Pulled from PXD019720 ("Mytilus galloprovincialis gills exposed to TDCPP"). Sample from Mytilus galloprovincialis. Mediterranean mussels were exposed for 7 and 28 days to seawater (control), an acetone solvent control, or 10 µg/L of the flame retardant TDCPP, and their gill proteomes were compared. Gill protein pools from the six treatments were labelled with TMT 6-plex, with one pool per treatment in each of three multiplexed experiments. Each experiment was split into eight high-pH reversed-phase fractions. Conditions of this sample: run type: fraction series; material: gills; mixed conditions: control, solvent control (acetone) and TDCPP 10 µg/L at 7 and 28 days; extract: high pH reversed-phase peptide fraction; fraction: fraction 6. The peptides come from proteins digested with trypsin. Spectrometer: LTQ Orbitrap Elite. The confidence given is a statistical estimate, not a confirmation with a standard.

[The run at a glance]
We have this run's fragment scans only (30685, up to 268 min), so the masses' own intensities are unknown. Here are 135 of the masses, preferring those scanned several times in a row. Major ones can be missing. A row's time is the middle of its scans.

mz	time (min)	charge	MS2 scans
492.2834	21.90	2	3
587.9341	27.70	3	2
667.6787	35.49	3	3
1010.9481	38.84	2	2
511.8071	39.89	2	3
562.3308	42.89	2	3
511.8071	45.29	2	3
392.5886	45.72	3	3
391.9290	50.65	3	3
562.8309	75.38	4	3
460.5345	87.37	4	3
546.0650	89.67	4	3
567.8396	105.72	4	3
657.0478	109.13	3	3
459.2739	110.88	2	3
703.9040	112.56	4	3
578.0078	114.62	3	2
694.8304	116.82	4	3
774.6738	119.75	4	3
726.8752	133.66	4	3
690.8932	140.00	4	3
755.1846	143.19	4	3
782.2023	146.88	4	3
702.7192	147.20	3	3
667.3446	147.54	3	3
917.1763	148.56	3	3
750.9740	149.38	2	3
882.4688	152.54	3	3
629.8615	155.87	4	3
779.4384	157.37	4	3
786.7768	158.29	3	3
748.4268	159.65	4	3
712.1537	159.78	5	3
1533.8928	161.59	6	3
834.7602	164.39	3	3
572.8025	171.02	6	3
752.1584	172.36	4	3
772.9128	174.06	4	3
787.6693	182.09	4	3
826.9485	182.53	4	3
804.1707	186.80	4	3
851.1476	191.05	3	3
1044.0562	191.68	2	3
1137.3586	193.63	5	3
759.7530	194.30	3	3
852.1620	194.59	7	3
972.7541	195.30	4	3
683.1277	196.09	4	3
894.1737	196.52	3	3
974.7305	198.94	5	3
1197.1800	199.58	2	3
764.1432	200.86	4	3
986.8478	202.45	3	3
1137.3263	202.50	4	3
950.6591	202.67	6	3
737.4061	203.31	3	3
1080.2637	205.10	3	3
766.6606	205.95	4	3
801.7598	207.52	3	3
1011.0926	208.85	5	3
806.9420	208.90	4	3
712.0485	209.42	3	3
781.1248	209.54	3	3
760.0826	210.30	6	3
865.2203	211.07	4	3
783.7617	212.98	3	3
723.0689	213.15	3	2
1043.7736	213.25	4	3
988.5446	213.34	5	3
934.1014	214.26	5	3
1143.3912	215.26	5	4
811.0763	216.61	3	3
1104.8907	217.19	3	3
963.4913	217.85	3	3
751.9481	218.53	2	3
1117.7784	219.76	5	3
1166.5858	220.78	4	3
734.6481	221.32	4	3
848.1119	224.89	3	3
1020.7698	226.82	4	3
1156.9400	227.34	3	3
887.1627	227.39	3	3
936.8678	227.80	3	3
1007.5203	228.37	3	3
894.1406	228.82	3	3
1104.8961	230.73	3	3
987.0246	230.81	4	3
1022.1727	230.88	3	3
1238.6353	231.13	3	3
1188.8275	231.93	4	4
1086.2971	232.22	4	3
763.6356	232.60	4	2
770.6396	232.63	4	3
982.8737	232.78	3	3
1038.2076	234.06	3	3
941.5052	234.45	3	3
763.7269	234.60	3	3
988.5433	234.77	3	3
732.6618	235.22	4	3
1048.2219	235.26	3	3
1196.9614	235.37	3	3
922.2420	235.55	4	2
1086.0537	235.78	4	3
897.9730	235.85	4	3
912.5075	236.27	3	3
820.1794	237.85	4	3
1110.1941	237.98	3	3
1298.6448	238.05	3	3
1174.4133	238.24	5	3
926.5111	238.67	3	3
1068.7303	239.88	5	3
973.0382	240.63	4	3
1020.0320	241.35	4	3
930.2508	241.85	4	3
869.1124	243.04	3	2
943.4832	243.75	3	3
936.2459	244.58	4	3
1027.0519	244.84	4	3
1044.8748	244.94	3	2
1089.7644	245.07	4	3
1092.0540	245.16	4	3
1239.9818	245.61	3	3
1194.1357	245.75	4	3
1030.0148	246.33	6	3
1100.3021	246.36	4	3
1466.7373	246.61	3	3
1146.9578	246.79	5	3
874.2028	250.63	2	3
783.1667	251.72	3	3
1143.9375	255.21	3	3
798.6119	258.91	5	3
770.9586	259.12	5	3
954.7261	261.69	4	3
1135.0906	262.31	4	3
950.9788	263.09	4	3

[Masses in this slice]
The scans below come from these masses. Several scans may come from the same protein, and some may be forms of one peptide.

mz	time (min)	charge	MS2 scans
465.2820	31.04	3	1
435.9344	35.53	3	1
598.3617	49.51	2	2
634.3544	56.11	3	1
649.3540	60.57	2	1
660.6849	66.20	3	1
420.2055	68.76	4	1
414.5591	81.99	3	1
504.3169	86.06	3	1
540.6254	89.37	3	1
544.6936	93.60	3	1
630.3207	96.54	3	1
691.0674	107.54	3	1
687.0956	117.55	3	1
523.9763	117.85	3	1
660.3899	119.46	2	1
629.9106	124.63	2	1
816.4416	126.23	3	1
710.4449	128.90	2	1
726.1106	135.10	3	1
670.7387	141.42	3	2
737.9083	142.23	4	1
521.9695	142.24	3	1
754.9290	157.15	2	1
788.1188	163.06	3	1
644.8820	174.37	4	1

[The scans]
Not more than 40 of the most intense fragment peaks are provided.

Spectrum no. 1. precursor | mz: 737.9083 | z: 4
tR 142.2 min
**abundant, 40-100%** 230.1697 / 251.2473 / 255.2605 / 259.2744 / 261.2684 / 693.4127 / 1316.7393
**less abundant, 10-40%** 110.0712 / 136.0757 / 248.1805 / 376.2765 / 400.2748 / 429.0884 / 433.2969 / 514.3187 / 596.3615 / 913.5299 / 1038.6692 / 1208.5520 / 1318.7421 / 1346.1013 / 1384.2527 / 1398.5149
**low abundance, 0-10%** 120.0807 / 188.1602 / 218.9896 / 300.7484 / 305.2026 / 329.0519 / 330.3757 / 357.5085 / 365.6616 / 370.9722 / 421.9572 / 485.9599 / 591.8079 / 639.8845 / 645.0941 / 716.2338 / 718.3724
Possible sequences: {"[TMT6plex]-GLNPNTTDK[TMT6plex]DLINLC[Carbamidomethyl]QPYGK[TMT6plex]": "90%"}
Peak labels: 376.2765 is y1 | 433.2969 is y2 | 596.3615 is y3 | 693.4127 is y4 | 400.2748 is b2 | 514.3187 is b3 | 136.0757 is imm(Y) | 230.1697 is intact tag

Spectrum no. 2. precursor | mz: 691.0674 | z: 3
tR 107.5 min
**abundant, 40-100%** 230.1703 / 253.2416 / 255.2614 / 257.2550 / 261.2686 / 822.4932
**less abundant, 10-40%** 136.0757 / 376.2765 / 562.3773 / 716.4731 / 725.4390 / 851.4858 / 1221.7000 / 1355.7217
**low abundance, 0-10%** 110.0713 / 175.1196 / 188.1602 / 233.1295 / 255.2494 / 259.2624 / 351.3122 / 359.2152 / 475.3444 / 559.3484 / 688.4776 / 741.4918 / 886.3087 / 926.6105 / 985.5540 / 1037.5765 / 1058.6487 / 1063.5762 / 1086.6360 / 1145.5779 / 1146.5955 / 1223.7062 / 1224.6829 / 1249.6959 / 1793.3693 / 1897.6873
Possible sequences: {"[TMT6plex]-EK[TMT6plex]PLC[Carbamidomethyl]YPYSVK[TMT6plex]": "99%"}
Peak labels: 376.2765 is y1 | 475.3444 is y2 | 562.3773 is y3 | 725.4390 is y4 | 822.4932 is y5 | 985.5540 is y6 | 1145.5779 is y7 | 1355.7217 is y9 | 359.2152 is b1 | 716.4731 is b2 | 926.6105 is b4 | 1086.6360 is b5 | 1249.6959 is b6 | 688.4776 is a2 | 1058.6487 is a5 | 1221.7000 is a6 | 136.0757 is imm(Y) | 230.1703 is intact tag

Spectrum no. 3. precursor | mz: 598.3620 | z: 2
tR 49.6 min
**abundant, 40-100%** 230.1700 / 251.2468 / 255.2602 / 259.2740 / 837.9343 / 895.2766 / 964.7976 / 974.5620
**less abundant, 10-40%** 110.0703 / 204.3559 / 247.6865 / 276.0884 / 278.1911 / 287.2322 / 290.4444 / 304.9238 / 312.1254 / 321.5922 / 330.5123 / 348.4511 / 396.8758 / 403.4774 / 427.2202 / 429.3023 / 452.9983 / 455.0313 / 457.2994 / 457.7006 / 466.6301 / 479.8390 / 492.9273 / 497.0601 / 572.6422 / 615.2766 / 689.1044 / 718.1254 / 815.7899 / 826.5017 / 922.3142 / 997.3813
Possible sequences: unassigned

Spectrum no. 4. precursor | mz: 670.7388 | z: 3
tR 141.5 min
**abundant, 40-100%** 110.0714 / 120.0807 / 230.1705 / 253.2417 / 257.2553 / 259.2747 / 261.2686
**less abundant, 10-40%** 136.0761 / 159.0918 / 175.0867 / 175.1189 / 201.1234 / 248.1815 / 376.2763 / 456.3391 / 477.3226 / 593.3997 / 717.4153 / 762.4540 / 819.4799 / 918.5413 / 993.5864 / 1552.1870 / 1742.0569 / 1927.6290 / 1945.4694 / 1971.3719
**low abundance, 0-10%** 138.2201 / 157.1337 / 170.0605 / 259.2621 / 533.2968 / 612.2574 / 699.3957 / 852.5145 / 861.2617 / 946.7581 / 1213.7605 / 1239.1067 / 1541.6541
Possible sequences: {"[TMT6plex]-ILHADTLVVGGLDTK[TMT6plex]": "99%"}
Peak labels: 376.2763 is y1 | 477.3226 is y2 | 762.4540 is y5 | 819.4799 is y6 | 918.5413 is y7 | 456.3391 is b2 | 593.3997 is b3 | 993.5864 is b7 | 110.0714 is imm(H) | 230.1705 is intact tag

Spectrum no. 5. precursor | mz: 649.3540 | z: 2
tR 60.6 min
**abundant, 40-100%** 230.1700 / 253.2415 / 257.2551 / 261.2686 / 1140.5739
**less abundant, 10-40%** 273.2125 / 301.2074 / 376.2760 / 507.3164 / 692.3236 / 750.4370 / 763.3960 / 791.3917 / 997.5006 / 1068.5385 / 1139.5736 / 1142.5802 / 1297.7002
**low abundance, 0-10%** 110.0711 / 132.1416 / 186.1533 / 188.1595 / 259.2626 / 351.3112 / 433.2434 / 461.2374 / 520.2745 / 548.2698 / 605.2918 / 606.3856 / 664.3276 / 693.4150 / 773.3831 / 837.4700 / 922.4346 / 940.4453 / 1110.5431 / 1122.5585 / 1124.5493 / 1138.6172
Possible sequences: {"[TMT6plex]-AC[Carbamidomethyl]SGSVMK[TMT6plex]": "99%"}
Peak labels: 376.2760 is y1 | 507.3164 is y2 | 606.3856 is y3 | 693.4150 is y4 | 750.4370 is y5 | 837.4700 is y6 | 997.5006 is y7 | 301.2074 is b1 | 461.2374 is b2 | 548.2698 is b3 | 605.2918 is b4 | 692.3236 is b5 | 791.3917 is b6 | 922.4346 is b7 | 773.3831 is b6-H2O | 273.2125 is a1 | 433.2434 is a2 | 520.2745 is a3 | 664.3276 is a5 | 763.3960 is a6 | 1297.7002 is precursor | 230.1700 is intact tag

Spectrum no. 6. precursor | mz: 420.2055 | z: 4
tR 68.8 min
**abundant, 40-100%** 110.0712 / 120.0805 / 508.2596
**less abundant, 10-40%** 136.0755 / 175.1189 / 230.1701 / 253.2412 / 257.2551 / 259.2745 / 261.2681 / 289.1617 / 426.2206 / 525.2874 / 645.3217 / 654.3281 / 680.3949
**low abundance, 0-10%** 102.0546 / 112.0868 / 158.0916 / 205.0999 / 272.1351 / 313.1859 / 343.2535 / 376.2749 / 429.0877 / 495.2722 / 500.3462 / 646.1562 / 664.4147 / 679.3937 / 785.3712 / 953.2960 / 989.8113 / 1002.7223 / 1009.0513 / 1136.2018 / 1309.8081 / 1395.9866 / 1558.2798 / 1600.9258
Possible sequences: {"[TMT6plex]-YDHFTMEVHNR": "99%"}
Peak labels: 175.1189 is y1 | 289.1617 is y2 | 426.2206 is y3 | 525.2874 is y4 | 654.3281 is y5 | 785.3712 is y6 | 508.2596 is b2 | 645.3217 is b3 | 158.0916 is y1-NH3 | 272.1351 is y2-NH3 | 205.0999 is y3-NH3(2+) | 102.0546 is imm(E) | 110.0712 is imm(H) | 112.0868 is imm(R-NH3) | 120.0805 is imm(F) | 136.0755 is imm(Y) | 230.1701 is intact tag

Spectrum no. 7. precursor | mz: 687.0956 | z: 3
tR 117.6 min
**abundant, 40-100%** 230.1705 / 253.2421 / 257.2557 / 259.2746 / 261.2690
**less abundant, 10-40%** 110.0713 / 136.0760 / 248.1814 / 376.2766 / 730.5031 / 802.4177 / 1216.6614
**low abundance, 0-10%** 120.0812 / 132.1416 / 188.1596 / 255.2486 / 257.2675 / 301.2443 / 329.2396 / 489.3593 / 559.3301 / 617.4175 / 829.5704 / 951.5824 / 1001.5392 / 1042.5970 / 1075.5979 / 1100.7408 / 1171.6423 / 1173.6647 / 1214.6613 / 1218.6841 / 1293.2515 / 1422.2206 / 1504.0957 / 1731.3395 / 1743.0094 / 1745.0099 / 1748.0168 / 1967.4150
Possible sequences: {"[TMT6plex]-VTEQDK[TMT6plex]AVLQLK[TMT6plex]": "90%"}
Peak labels: 376.2766 is y1 | 489.3593 is y2 | 617.4175 is y3 | 730.5031 is y4 | 829.5704 is y5 | 329.2396 is b1 | 559.3301 is b3 | 802.4177 is b5 | 301.2443 is a1 | 230.1705 is intact tag

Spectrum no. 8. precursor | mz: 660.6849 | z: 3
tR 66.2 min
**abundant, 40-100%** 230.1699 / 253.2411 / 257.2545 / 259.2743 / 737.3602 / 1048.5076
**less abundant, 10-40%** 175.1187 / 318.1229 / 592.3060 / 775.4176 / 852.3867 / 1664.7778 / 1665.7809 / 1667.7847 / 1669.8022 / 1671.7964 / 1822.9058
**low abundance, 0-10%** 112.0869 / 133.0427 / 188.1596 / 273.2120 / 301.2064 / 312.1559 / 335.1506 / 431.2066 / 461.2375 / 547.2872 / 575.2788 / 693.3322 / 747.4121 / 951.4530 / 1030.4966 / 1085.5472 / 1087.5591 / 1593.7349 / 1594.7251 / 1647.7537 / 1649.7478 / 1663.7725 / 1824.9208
Possible sequences: {"[TMT6plex]-AC[Carbamidomethyl]NK[TMT6plex]PVDSTTLC[Carbamidomethyl]R": "99%"}
Peak labels: 175.1187 is y1 | 335.1506 is y2 | 737.3602 is y6 | 852.3867 is y7 | 951.4530 is y8 | 1048.5076 is y9 | 301.2064 is b1 | 461.2375 is b2 | 575.2788 is b3 | 318.1229 is y2-NH3 | 431.2066 is y3-NH3 | 1030.4966 is y9-H2O | 273.2120 is a1 | 547.2872 is a3 | 312.1559 is internal PVD | 112.0869 is imm(R-NH3) | 133.0427 is imm(C(cam)) | 230.1699 is intact tag

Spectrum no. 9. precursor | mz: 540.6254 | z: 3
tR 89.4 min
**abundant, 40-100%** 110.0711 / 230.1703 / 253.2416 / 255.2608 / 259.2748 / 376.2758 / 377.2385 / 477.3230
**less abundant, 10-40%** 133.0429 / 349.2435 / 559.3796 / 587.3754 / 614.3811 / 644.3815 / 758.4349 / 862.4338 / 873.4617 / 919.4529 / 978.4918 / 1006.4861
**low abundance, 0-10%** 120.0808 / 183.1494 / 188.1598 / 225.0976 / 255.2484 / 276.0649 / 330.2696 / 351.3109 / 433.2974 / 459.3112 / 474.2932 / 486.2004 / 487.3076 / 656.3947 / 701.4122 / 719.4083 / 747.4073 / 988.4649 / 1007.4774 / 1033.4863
Possible sequences: {"[TMT6plex]-FPLC[Carbamidomethyl]DGSHTK[TMT6plex]": "99%"}
Peak labels: 376.2758 is y1 | 477.3230 is y2 | 614.3811 is y3 | 701.4122 is y4 | 758.4349 is y5 | 873.4617 is y6 | 1033.4863 is y7 | 377.2385 is b1 | 474.2932 is b2 | 587.3754 is b3 | 747.4073 is b4 | 862.4338 is b5 | 919.4529 is b6 | 1006.4861 is b7 | 459.3112 is y2-H2O | 349.2435 is a1 | 559.3796 is a3 | 719.4083 is a4 | 978.4918 is a7 | 225.0976 is internal SH | 276.0649 is internal C[Carbamidomethyl]D | 486.2004 is internal PLC[Carbamidomethyl]D | 110.0711 is imm(H) | 120.0808 is imm(F) | 133.0429 is imm(C(cam)) | 230.1703 is intact tag

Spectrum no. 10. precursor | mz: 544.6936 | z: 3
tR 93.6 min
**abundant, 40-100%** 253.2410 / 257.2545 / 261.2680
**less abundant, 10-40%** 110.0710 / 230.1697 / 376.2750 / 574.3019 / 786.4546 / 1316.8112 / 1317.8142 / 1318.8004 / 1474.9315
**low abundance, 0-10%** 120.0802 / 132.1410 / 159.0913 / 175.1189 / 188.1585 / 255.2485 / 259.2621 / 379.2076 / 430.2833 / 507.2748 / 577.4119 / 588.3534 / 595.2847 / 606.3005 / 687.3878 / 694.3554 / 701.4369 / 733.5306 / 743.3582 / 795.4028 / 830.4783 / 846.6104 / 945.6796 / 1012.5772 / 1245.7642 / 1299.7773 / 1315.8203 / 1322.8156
Possible sequences: {"[TMT6plex]-GASEIVLK[TMT6plex]K[TMT6plex]": "90%"}
Peak labels: 376.2750 is y1 | 733.5306 is y2 | 846.6104 is y3 | 945.6796 is y4 | 574.3019 is b4 | 687.3878 is b5 | 786.4546 is b6 | 230.1697 is intact tag

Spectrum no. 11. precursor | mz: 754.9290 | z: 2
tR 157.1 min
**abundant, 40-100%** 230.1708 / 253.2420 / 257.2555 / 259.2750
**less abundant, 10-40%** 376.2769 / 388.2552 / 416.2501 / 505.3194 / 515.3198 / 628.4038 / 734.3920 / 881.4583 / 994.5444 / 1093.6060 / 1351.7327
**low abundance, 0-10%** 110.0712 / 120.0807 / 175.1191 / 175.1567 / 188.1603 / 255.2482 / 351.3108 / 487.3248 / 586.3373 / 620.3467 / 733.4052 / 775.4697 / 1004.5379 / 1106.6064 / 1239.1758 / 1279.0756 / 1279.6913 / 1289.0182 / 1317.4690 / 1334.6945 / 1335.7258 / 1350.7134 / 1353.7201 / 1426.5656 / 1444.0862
Possible sequences: {"[TMT6plex]-WVIFNDEK[TMT6plex]": "99%"}
Peak labels: 376.2769 is y1 | 505.3194 is y2 | 620.3467 is y3 | 734.3920 is y4 | 881.4583 is y5 | 994.5444 is y6 | 1093.6060 is y7 | 416.2501 is b1 | 515.3198 is b2 | 628.4038 is b3 | 775.4697 is b4 | 1004.5379 is b6 | 388.2552 is a1 | 487.3248 is a2 | 120.0807 is imm(F) | 230.1708 is intact tag

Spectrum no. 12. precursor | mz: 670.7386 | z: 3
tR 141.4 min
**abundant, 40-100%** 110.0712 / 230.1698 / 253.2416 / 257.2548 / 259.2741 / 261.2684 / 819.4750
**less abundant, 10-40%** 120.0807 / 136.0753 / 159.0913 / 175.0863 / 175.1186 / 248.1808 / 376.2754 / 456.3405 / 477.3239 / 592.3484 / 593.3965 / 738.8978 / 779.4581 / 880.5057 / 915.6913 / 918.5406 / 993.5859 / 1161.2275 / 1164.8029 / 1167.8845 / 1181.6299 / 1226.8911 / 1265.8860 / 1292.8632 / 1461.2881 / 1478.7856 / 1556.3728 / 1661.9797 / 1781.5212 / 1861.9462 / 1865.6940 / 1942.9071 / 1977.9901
The same precursor as scan 4 and at about the same time. The peaks in common include scan 4's b2, b3, b7, y1, y2, y6 and y7.
Possible sequences: {"[TMT6plex]-ILHADTLVVGGLDTK[TMT6plex]": "99%"}
Peak labels: 376.2754 is y1 | 477.3239 is y2 | 592.3484 is y3 | 819.4750 is y6 | 918.5406 is y7 | 456.3405 is b2 | 593.3965 is b3 | 779.4581 is b5 | 880.5057 is b6 | 993.5859 is b7 | 110.0712 is imm(H) | 230.1698 is intact tag

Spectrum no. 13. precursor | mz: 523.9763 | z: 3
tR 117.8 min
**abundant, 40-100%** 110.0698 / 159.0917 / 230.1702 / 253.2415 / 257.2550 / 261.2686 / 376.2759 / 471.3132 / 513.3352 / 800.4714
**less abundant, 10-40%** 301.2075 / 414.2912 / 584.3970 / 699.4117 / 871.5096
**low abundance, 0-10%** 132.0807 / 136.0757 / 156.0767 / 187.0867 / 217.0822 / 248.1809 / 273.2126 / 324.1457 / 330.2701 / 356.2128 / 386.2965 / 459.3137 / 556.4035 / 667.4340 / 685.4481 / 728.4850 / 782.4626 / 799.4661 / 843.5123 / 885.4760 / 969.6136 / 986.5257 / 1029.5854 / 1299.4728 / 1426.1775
Possible sequences: {"[TMT6plex]-AIGLTDAWHK[TMT6plex]": "99%"}
Peak labels: 376.2759 is y1 | 513.3352 is y2 | 699.4117 is y3 | 885.4760 is y5 | 986.5257 is y6 | 301.2075 is b1 | 414.2912 is b2 | 471.3132 is b3 | 584.3970 is b4 | 685.4481 is b5 | 800.4714 is b6 | 871.5096 is b7 | 667.4340 is b5-H2O | 782.4626 is b6-H2O | 273.2126 is a1 | 386.2965 is a2 | 556.4035 is a4 | 843.5123 is a7 | 217.0822 is internal TD | 324.1457 is internal WH | 110.0698 is imm(H) | 159.0917 is imm(W) | 230.1702 is intact tag

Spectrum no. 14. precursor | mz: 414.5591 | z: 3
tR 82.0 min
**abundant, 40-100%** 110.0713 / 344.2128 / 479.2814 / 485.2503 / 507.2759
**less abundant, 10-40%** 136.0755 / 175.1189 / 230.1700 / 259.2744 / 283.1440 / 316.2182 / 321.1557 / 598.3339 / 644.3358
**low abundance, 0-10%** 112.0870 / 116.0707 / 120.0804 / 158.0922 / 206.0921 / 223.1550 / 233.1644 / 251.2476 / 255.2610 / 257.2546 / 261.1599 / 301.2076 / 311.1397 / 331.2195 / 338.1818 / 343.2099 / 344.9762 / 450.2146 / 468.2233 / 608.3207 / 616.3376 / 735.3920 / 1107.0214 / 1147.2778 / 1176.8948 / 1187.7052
Possible sequences: {"[TMT6plex]-NYHIFYR": "99%"}
Peak labels: 175.1189 is y1 | 338.1818 is y2 | 485.2503 is y3 | 598.3339 is y4 | 735.3920 is y5 | 344.2128 is b1 | 507.2759 is b2 | 644.3358 is b3 | 158.0922 is y1-NH3 | 321.1557 is y2-NH3 | 468.2233 is y3-NH3 | 316.2182 is a1 | 479.2814 is a2 | 616.3376 is a3 | 233.1644 is internal IF-CO | 261.1599 is internal IF | 283.1440 is internal FY-CO | 311.1397 is internal FY | 110.0713 is imm(H) | 112.0870 is imm(R-NH3) | 120.0804 is imm(F) | 136.0755 is imm(Y) | 230.1700 is intact tag

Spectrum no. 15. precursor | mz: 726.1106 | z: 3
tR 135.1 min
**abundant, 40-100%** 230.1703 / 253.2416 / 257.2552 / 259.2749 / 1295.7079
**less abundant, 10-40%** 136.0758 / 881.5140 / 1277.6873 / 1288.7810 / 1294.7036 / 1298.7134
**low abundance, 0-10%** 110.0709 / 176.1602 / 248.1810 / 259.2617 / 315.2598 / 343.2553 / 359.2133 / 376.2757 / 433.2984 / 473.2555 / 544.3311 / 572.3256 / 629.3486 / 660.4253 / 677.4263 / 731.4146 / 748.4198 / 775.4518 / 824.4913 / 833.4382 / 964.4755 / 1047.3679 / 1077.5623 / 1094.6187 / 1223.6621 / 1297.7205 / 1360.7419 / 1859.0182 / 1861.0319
Possible sequences: {"[TMT6plex]-LTATDSLLK[TMT6plex]DNIGK[TMT6plex]": "90%"}
Peak labels: 376.2757 is y1 | 433.2984 is y2 | 660.4253 is y4 | 775.4518 is y5 | 343.2553 is b1 | 731.4146 is b5 | 315.2598 is a1 | 230.1703 is intact tag

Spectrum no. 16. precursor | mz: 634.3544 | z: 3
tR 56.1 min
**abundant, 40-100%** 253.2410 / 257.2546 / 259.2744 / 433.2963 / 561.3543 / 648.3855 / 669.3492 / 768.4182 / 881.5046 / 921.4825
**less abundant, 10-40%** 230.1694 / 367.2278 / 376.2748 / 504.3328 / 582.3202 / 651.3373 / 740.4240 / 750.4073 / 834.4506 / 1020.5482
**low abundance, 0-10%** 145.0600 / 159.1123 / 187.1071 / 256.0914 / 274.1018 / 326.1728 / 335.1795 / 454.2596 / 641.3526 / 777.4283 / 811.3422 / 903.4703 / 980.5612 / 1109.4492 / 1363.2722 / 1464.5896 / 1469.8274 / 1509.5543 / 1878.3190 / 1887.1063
Possible sequences: {"[TMT6plex]-HSQSVIVSGESGAGK[TMT6plex]": "99%"}
Peak labels: 376.2748 is y1 | 433.2963 is y2 | 504.3328 is y3 | 561.3543 is y4 | 648.3855 is y5 | 777.4283 is y6 | 834.4506 is y7 | 921.4825 is y8 | 1020.5482 is y9 | 367.2278 is b1 | 454.2596 is b2 | 582.3202 is b3 | 669.3492 is b4 | 335.1795 is b4(2+) | 768.4182 is b5 | 881.5046 is b6 | 980.5612 is b7 | 903.4703 is y8-H2O | 651.3373 is b4-H2O | 326.1728 is b4-H2O(2+) | 750.4073 is b5-H2O | 641.3526 is a4 | 740.4240 is a5 | 145.0600 is internal SG | 159.1123 is internal SV-CO | 187.1071 is internal SV | 256.0914 is internal SGE-H2O | 274.1018 is internal SGE | 230.1694 is intact tag

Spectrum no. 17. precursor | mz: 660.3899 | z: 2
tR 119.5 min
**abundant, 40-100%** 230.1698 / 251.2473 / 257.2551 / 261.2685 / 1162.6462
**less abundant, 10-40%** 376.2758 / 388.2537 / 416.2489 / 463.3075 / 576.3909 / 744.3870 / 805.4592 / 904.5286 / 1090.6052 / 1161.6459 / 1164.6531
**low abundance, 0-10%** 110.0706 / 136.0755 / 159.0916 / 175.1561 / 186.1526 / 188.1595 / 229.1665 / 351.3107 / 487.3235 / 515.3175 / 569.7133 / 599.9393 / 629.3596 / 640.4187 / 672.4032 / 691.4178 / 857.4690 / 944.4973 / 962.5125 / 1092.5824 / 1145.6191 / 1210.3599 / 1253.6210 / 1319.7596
Possible sequences: {"[TMT6plex]-WVNDLSK[TMT6plex]": "99%"}
Peak labels: 376.2758 is y1 | 463.3075 is y2 | 576.3909 is y3 | 691.4178 is y4 | 805.4592 is y5 | 904.5286 is y6 | 416.2489 is b1 | 515.3175 is b2 | 629.3596 is b3 | 744.3870 is b4 | 857.4690 is b5 | 944.4973 is b6 | 388.2537 is a1 | 487.3235 is a2 | 159.0916 is imm(W) | 230.1698 is intact tag

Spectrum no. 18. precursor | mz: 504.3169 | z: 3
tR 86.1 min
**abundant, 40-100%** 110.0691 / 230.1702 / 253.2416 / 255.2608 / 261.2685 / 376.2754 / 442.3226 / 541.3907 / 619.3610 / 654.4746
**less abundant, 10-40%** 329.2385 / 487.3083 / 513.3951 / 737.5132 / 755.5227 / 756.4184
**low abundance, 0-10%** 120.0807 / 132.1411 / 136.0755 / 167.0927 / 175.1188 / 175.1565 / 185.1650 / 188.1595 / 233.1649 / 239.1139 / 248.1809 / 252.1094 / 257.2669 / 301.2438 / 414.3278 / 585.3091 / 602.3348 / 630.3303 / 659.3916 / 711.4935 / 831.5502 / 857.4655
Possible sequences: {"[TMT6plex]-VLVLTHNEK[TMT6plex]": "99%"}
Peak labels: 376.2754 is y1 | 619.3610 is y3 | 756.4184 is y4 | 857.4655 is y5 | 329.2385 is b1 | 442.3226 is b2 | 541.3907 is b3 | 654.4746 is b4 | 755.5227 is b5 | 487.3083 is y2-H2O | 602.3348 is y3-NH3 | 737.5132 is b5-H2O | 301.2438 is a1 | 414.3278 is a2 | 513.3951 is a3 | 239.1139 is internal TH | 252.1094 is internal HN | 110.0691 is imm(H) | 230.1702 is intact tag

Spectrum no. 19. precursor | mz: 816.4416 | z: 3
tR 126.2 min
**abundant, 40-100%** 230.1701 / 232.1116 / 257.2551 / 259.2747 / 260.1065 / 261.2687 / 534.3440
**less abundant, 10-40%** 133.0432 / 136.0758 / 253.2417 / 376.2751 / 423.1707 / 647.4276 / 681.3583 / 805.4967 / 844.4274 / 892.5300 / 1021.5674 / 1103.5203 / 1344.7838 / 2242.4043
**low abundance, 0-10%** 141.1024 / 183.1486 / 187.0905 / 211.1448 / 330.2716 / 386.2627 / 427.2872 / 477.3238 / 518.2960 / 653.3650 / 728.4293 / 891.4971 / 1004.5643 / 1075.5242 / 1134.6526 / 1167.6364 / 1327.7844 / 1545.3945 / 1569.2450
Possible sequences: {"C[Carbamidomethyl]VYYC[Carbamidomethyl]K[TMT6plex]PLLESGTLGTK[TMT6plex]": "99%"}
Peak labels: 376.2751 is y1 | 477.3238 is y2 | 534.3440 is y3 | 647.4276 is y4 | 805.4967 is y6 | 892.5300 is y7 | 1021.5674 is y8 | 1134.6526 is y9 | 1344.7838 is y11 | 260.1065 is b2 | 423.1707 is b3 | 1103.5203 is b6 | 133.0432 is a1 | 232.1116 is a2 | 1075.5242 is a6 | 183.1486 is internal PL-CO | 211.1448 is internal PL | 518.2960 is internal C[Carbamidomethyl]K[TMT6plex] | 681.3583 is internal YC[Carbamidomethyl]K[TMT6plex] | 728.4293 is internal C[Carbamidomethyl]K[TMT6plex]PL | 136.0758 is imm(Y) | 230.1701 is intact tag

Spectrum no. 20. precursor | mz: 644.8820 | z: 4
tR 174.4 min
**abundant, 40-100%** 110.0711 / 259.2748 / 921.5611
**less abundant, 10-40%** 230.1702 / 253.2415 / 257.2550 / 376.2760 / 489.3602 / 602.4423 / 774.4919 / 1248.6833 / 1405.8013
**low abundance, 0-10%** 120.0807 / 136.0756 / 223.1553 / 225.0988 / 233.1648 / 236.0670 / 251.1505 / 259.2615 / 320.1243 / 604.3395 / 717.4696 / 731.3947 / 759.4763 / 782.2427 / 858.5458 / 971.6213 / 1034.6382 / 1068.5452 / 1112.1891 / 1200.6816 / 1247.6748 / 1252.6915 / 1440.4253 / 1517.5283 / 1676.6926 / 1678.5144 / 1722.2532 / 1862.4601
Possible sequences: {"[TMT6plex]-GK[TMT6plex]DVLYVGDHIFGDILK[TMT6plex]": "99%"}
Peak labels: 376.2760 is y1 | 489.3602 is y2 | 602.4423 is y3 | 717.4696 is y4 | 774.4919 is y5 | 921.5611 is y6 | 1034.6382 is y7 | 759.4763 is b3 | 858.5458 is b4 | 971.6213 is b5 | 1405.8013 is b9 | 223.1553 is internal HI-CO | 251.1505 is internal HI | 320.1243 is internal FGD | 110.0711 is imm(H) | 120.0807 is imm(F) | 136.0756 is imm(Y) | 230.1702 is intact tag

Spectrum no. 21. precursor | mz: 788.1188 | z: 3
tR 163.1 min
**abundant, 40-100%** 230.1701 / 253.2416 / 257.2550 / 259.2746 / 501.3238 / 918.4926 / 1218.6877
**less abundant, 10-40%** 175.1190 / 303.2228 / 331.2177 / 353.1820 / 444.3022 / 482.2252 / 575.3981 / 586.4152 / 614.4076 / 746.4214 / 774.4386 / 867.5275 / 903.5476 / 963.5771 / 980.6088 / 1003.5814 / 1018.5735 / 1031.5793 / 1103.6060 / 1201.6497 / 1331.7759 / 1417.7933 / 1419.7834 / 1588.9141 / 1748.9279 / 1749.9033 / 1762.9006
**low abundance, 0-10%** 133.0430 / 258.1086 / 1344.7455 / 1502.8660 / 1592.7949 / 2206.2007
Possible sequences: {"[TMT6plex]-TLGIC[Carbamidomethyl]SGLLSLDK[TMT6plex]EELR": "99%"}
Peak labels: 175.1190 is y1 | 903.5476 is y5 | 1018.5735 is y6 | 1218.6877 is y8 | 1331.7759 is y9 | 1588.9141 is y12 | 1748.9279 is y13 | 331.2177 is b1 | 444.3022 is b2 | 501.3238 is b3 | 614.4076 is b4 | 774.4386 is b5 | 918.4926 is b7 | 1031.5793 is b8 | 303.2228 is a1 | 586.4152 is a4 | 1003.5814 is a8 | 133.0430 is imm(C(cam)) | 230.1701 is intact tag

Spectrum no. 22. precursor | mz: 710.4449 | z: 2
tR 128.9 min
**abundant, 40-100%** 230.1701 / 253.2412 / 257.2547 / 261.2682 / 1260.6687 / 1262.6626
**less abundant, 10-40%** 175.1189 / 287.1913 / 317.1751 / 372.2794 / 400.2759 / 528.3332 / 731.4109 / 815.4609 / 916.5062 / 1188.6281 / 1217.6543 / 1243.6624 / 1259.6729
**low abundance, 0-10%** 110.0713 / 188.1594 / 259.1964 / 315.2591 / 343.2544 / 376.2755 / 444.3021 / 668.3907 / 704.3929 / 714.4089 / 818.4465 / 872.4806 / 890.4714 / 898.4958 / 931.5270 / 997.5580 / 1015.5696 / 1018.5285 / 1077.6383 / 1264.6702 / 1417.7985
Compared with scan 15, the neutral mass is about 756.43 Da lighter. Shared peaks include that scan's b1, b5 and y1.
Possible sequences: {"[TMT6plex]-LTATDSLLK[TMT6plex]": "90%"}
Peak labels: 376.2755 is y1 | 1077.6383 is y8 | 343.2544 is b1 | 444.3021 is b2 | 731.4109 is b5 | 818.4465 is b6 | 931.5270 is b7 | 315.2591 is a1 | 230.1701 is intact tag
Likely also present: [TMT6plex]-GLQWTTVVER, 2+, precursor 709.40. Ions: 175.1189 is y1 | 400.2759 is b2 | 528.3332 is b3 | 704.3929 is y6 | 714.4089 is b4 | 815.4609 is b5 | 890.4714 is y7 | 916.5062 is b6 | 1018.5285 is y8

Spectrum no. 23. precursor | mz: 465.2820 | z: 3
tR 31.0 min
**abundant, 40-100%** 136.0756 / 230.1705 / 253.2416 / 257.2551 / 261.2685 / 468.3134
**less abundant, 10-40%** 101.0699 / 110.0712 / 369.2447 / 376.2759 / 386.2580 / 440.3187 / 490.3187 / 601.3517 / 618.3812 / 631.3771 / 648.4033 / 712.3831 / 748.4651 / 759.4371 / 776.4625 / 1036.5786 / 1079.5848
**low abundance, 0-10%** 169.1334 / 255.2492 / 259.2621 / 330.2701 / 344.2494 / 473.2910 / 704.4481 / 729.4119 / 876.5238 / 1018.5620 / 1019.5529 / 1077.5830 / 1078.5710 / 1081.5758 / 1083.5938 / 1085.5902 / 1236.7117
Possible sequences: {"[TMT6plex]-RVYQQNK[TMT6plex]": "99%"}
Peak labels: 376.2759 is y1 | 490.3187 is y2 | 618.3812 is y3 | 648.4033 is b3 | 776.4625 is b4 | 1018.5620 is b6 | 473.2910 is y2-NH3 | 601.3517 is y3-NH3 | 729.4119 is y4-NH3 | 468.3134 is b2-NH3 | 631.3771 is b3-NH3 | 759.4371 is b4-NH3 | 748.4651 is a4 | 101.0699 is imm(Q) | 136.0756 is imm(Y) | 230.1705 is intact tag

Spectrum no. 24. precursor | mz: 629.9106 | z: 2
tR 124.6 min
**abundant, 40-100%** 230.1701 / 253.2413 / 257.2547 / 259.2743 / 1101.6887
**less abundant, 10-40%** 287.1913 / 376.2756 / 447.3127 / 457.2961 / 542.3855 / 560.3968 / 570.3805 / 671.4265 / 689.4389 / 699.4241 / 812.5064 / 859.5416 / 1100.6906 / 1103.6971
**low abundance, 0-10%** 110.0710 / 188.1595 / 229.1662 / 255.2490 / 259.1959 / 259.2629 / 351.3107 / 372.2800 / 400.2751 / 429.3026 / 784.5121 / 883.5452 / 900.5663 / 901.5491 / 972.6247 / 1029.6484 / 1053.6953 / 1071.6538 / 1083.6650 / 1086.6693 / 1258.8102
Possible sequences: {"[TMT6plex]-GLGIEIAK[TMT6plex]": "99%"}
Peak labels: 376.2756 is y1 | 447.3127 is y2 | 560.3968 is y3 | 689.4389 is y4 | 859.5416 is y6 | 972.6247 is y7 | 287.1913 is b1 | 400.2751 is b2 | 457.2961 is b3 | 570.3805 is b4 | 699.4241 is b5 | 812.5064 is b6 | 883.5452 is b7 | 542.3855 is y3-H2O | 671.4265 is y4-H2O | 784.5121 is y5-H2O | 259.1959 is a1 | 372.2800 is a2 | 429.3026 is a3 | 1258.8102 is precursor | 230.1701 is intact tag

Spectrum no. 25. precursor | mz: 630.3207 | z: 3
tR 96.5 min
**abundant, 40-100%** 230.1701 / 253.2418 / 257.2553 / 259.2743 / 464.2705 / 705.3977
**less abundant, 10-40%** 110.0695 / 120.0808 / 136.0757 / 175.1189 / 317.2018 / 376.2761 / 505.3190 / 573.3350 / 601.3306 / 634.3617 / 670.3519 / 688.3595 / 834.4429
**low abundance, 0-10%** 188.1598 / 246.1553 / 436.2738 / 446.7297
Possible sequences: {"[TMT6plex]-SFHSFGYEAEEK[TMT6plex]": "99%"}
Peak labels: 376.2761 is y1 | 505.3190 is y2 | 634.3617 is y3 | 705.3977 is y4 | 834.4429 is y5 | 317.2018 is b1 | 464.2705 is b2 | 601.3306 is b3 | 688.3595 is b4 | 446.7297 is b6(2+) | 670.3519 is b4-H2O | 436.2738 is a2 | 573.3350 is a3 | 110.0695 is imm(H) | 120.0808 is imm(F) | 136.0757 is imm(Y) | 230.1701 is intact tag

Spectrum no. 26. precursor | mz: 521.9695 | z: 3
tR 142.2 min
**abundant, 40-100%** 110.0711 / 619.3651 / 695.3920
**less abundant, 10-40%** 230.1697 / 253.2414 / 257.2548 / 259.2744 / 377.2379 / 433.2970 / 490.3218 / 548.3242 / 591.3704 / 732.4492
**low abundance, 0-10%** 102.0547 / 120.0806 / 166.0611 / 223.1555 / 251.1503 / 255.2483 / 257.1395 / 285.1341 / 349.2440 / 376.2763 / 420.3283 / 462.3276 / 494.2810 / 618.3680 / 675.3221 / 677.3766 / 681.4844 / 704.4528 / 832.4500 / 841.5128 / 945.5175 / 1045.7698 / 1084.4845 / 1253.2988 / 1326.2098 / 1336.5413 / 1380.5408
Possible sequences: {"[TMT6plex]-FIEIHFDGK[TMT6plex]": "99%"}
Peak labels: 376.2763 is y1 | 433.2970 is y2 | 548.3242 is y3 | 695.3920 is y4 | 832.4500 is y5 | 377.2379 is b1 | 490.3218 is b2 | 619.3651 is b3 | 732.4492 is b4 | 677.3766 is y4-H2O | 349.2440 is a1 | 462.3276 is a2 | 591.3704 is a3 | 704.4528 is a4 | 223.1555 is internal IH-CO | 251.1503 is internal IH | 257.1395 is internal HF-CO | 285.1341 is internal HF | 102.0547 is imm(E) | 110.0711 is imm(H) | 120.0806 is imm(F) | 230.1697 is intact tag

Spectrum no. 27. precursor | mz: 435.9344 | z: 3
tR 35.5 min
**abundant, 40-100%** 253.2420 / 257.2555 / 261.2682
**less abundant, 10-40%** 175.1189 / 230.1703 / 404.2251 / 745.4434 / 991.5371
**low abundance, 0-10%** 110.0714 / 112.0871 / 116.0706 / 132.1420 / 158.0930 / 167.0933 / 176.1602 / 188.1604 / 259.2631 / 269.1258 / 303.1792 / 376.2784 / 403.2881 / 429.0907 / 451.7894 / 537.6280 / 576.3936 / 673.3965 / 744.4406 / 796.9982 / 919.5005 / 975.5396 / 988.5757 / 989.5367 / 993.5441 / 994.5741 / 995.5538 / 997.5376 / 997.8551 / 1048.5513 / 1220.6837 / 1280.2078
Possible sequences: {"[TMT6plex]-SK[TMT6plex]LDTQR": "90%"}
Peak labels: 175.1189 is y1 | 303.1792 is y2 | 404.2251 is y3 | 451.7894 is b4(2+) | 158.0930 is y1-NH3 | 112.0871 is imm(R-NH3) | 230.1703 is intact tag

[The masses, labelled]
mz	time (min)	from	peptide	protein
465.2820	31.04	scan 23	[TMT6plex]-RVYQQNK[TMT6plex]	Eukaryotic translation initiation factor 3 subunit D (A0A8B6EC57)
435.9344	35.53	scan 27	[TMT6plex]-SK[TMT6plex]LDTQR	Eukaryotic translation initiation factor 3 subunit D (A0A8B6EC57)
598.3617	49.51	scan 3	unknown	-
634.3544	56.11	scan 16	[TMT6plex]-HSQSVIVSGESGAGK[TMT6plex]	Myosin VI (A0A8B6H0Z6)
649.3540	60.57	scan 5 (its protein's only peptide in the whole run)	[TMT6plex]-AC[Carbamidomethyl]SGSVMK[TMT6plex]	EGF-like domain-containing protein (A0A8B6FHI8) (rests on one peptide)
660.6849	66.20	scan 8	[TMT6plex]-AC[Carbamidomethyl]NK[TMT6plex]PVDSTTLC[Carbamidomethyl]R	Cysteine and glycine-rich protein (A0A8B6HEV7)
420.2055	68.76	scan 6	[TMT6plex]-YDHFTMEVHNR	Myosin VI (A0A8B6H0Z6)
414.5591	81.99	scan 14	[TMT6plex]-NYHIFYR	Myosin VI (A0A8B6H0Z6)
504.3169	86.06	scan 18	[TMT6plex]-VLVLTHNEK[TMT6plex]	Enhancer of mRNA-decapping protein 4 (A0A8B6DVG0)
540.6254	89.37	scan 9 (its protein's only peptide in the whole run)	[TMT6plex]-FPLC[Carbamidomethyl]DGSHTK[TMT6plex]	Iron-binding zinc finger CDGSH type domain-containing protein (A0A8B6HPM6) (rests on one peptide)
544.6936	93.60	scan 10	[TMT6plex]-GASEIVLK[TMT6plex]K[TMT6plex]	Calcium-transporting ATPase (A0A8B6CYD5)
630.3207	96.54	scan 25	[TMT6plex]-SFHSFGYEAEEK[TMT6plex]	Uncharacterized protein (A0A8B6CSW2)
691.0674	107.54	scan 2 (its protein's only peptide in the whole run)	[TMT6plex]-EK[TMT6plex]PLC[Carbamidomethyl]YPYSVK[TMT6plex]	Translocation protein SEC63 (A0A8B6FRU4) (rests on one peptide)
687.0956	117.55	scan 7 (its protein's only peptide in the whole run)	[TMT6plex]-VTEQDK[TMT6plex]AVLQLK[TMT6plex]	Charged multivesicular body protein 6 (A0A8B6F624) (rests on one peptide)
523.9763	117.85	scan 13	[TMT6plex]-AIGLTDAWHK[TMT6plex]	Cysteine and glycine-rich protein (A0A8B6HEV7)
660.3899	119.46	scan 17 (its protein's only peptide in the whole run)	[TMT6plex]-WVNDLSK[TMT6plex]	C-type lectin domain-containing protein (A0A8B6GQQ1) (rests on one peptide)
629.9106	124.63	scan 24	[TMT6plex]-GLGIEIAK[TMT6plex]	E1 ubiquitin-activating enzyme (A0A8B6GA99)
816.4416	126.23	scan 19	C[Carbamidomethyl]VYYC[Carbamidomethyl]K[TMT6plex]PLLESGTLGTK[TMT6plex]	E1 ubiquitin-activating enzyme (A0A8B6GA99)
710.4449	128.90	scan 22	[TMT6plex]-LTATDSLLK[TMT6plex]	Enhancer of mRNA-decapping protein 4 (A0A8B6DVG0)
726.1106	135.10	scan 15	[TMT6plex]-LTATDSLLK[TMT6plex]DNIGK[TMT6plex]	Enhancer of mRNA-decapping protein 4 (A0A8B6DVG0)
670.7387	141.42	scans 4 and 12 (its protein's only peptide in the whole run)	[TMT6plex]-ILHADTLVVGGLDTK[TMT6plex]	Contactin 1 (A0A8B6E9I2) (rests on one peptide)
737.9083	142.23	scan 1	[TMT6plex]-GLNPNTTDK[TMT6plex]DLINLC[Carbamidomethyl]QPYGK[TMT6plex]	RRM domain-containing protein (A0A8B6ELI7)
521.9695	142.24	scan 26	[TMT6plex]-FIEIHFDGK[TMT6plex]	Myosin VI (A0A8B6H0Z6)
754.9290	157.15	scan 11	[TMT6plex]-WVIFNDEK[TMT6plex]	Ubiquitin carboxyl-terminal hydrolase (A0A8B6DLY5)
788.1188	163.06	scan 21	[TMT6plex]-TLGIC[Carbamidomethyl]SGLLSLDK[TMT6plex]EELR	Myosin VI (A0A8B6H0Z6)
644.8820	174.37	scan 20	[TMT6plex]-GK[TMT6plex]DVLYVGDHIFGDILK[TMT6plex]	5'-nucleotidase (A0A8B6C013)

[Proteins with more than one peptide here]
- Scans 6, 14, 16, 21 and 26: 5 peptides of Myosin VI (MGAL_10B023042, A0A8B6H0Z6). These scans cover residues 143-157, 210-218, 245-251, 373-389 and 542-552 of its 1258 residues.
- Scans 8 and 13: 2 peptides of Cysteine and glycine-rich protein (MGAL_10B051568, A0A8B6HEV7). These scans cover residues 129-138 and 145-157 of its 184 residues.
- Scans 15, 18 and 22: 3 peptides of Enhancer of mRNA-decapping protein 4 (MGAL_10B064160, A0A8B6DVG0). These scans cover residues 267-275 and 1083-1096 of its 1405 residues.
- Scans 19 and 24: 2 peptides of E1 ubiquitin-activating enzyme (MGAL_10B049942, A0A8B6GA99). These scans cover residues 86-93 and 567-583 of its 1039 residues.
- Scans 23 and 27: 2 peptides of Eukaryotic translation initiation factor 3 subunit D (MGAL_10B036759, A0A8B6EC57). These scans cover residues 99-105 and 412-418 of its 573 residues.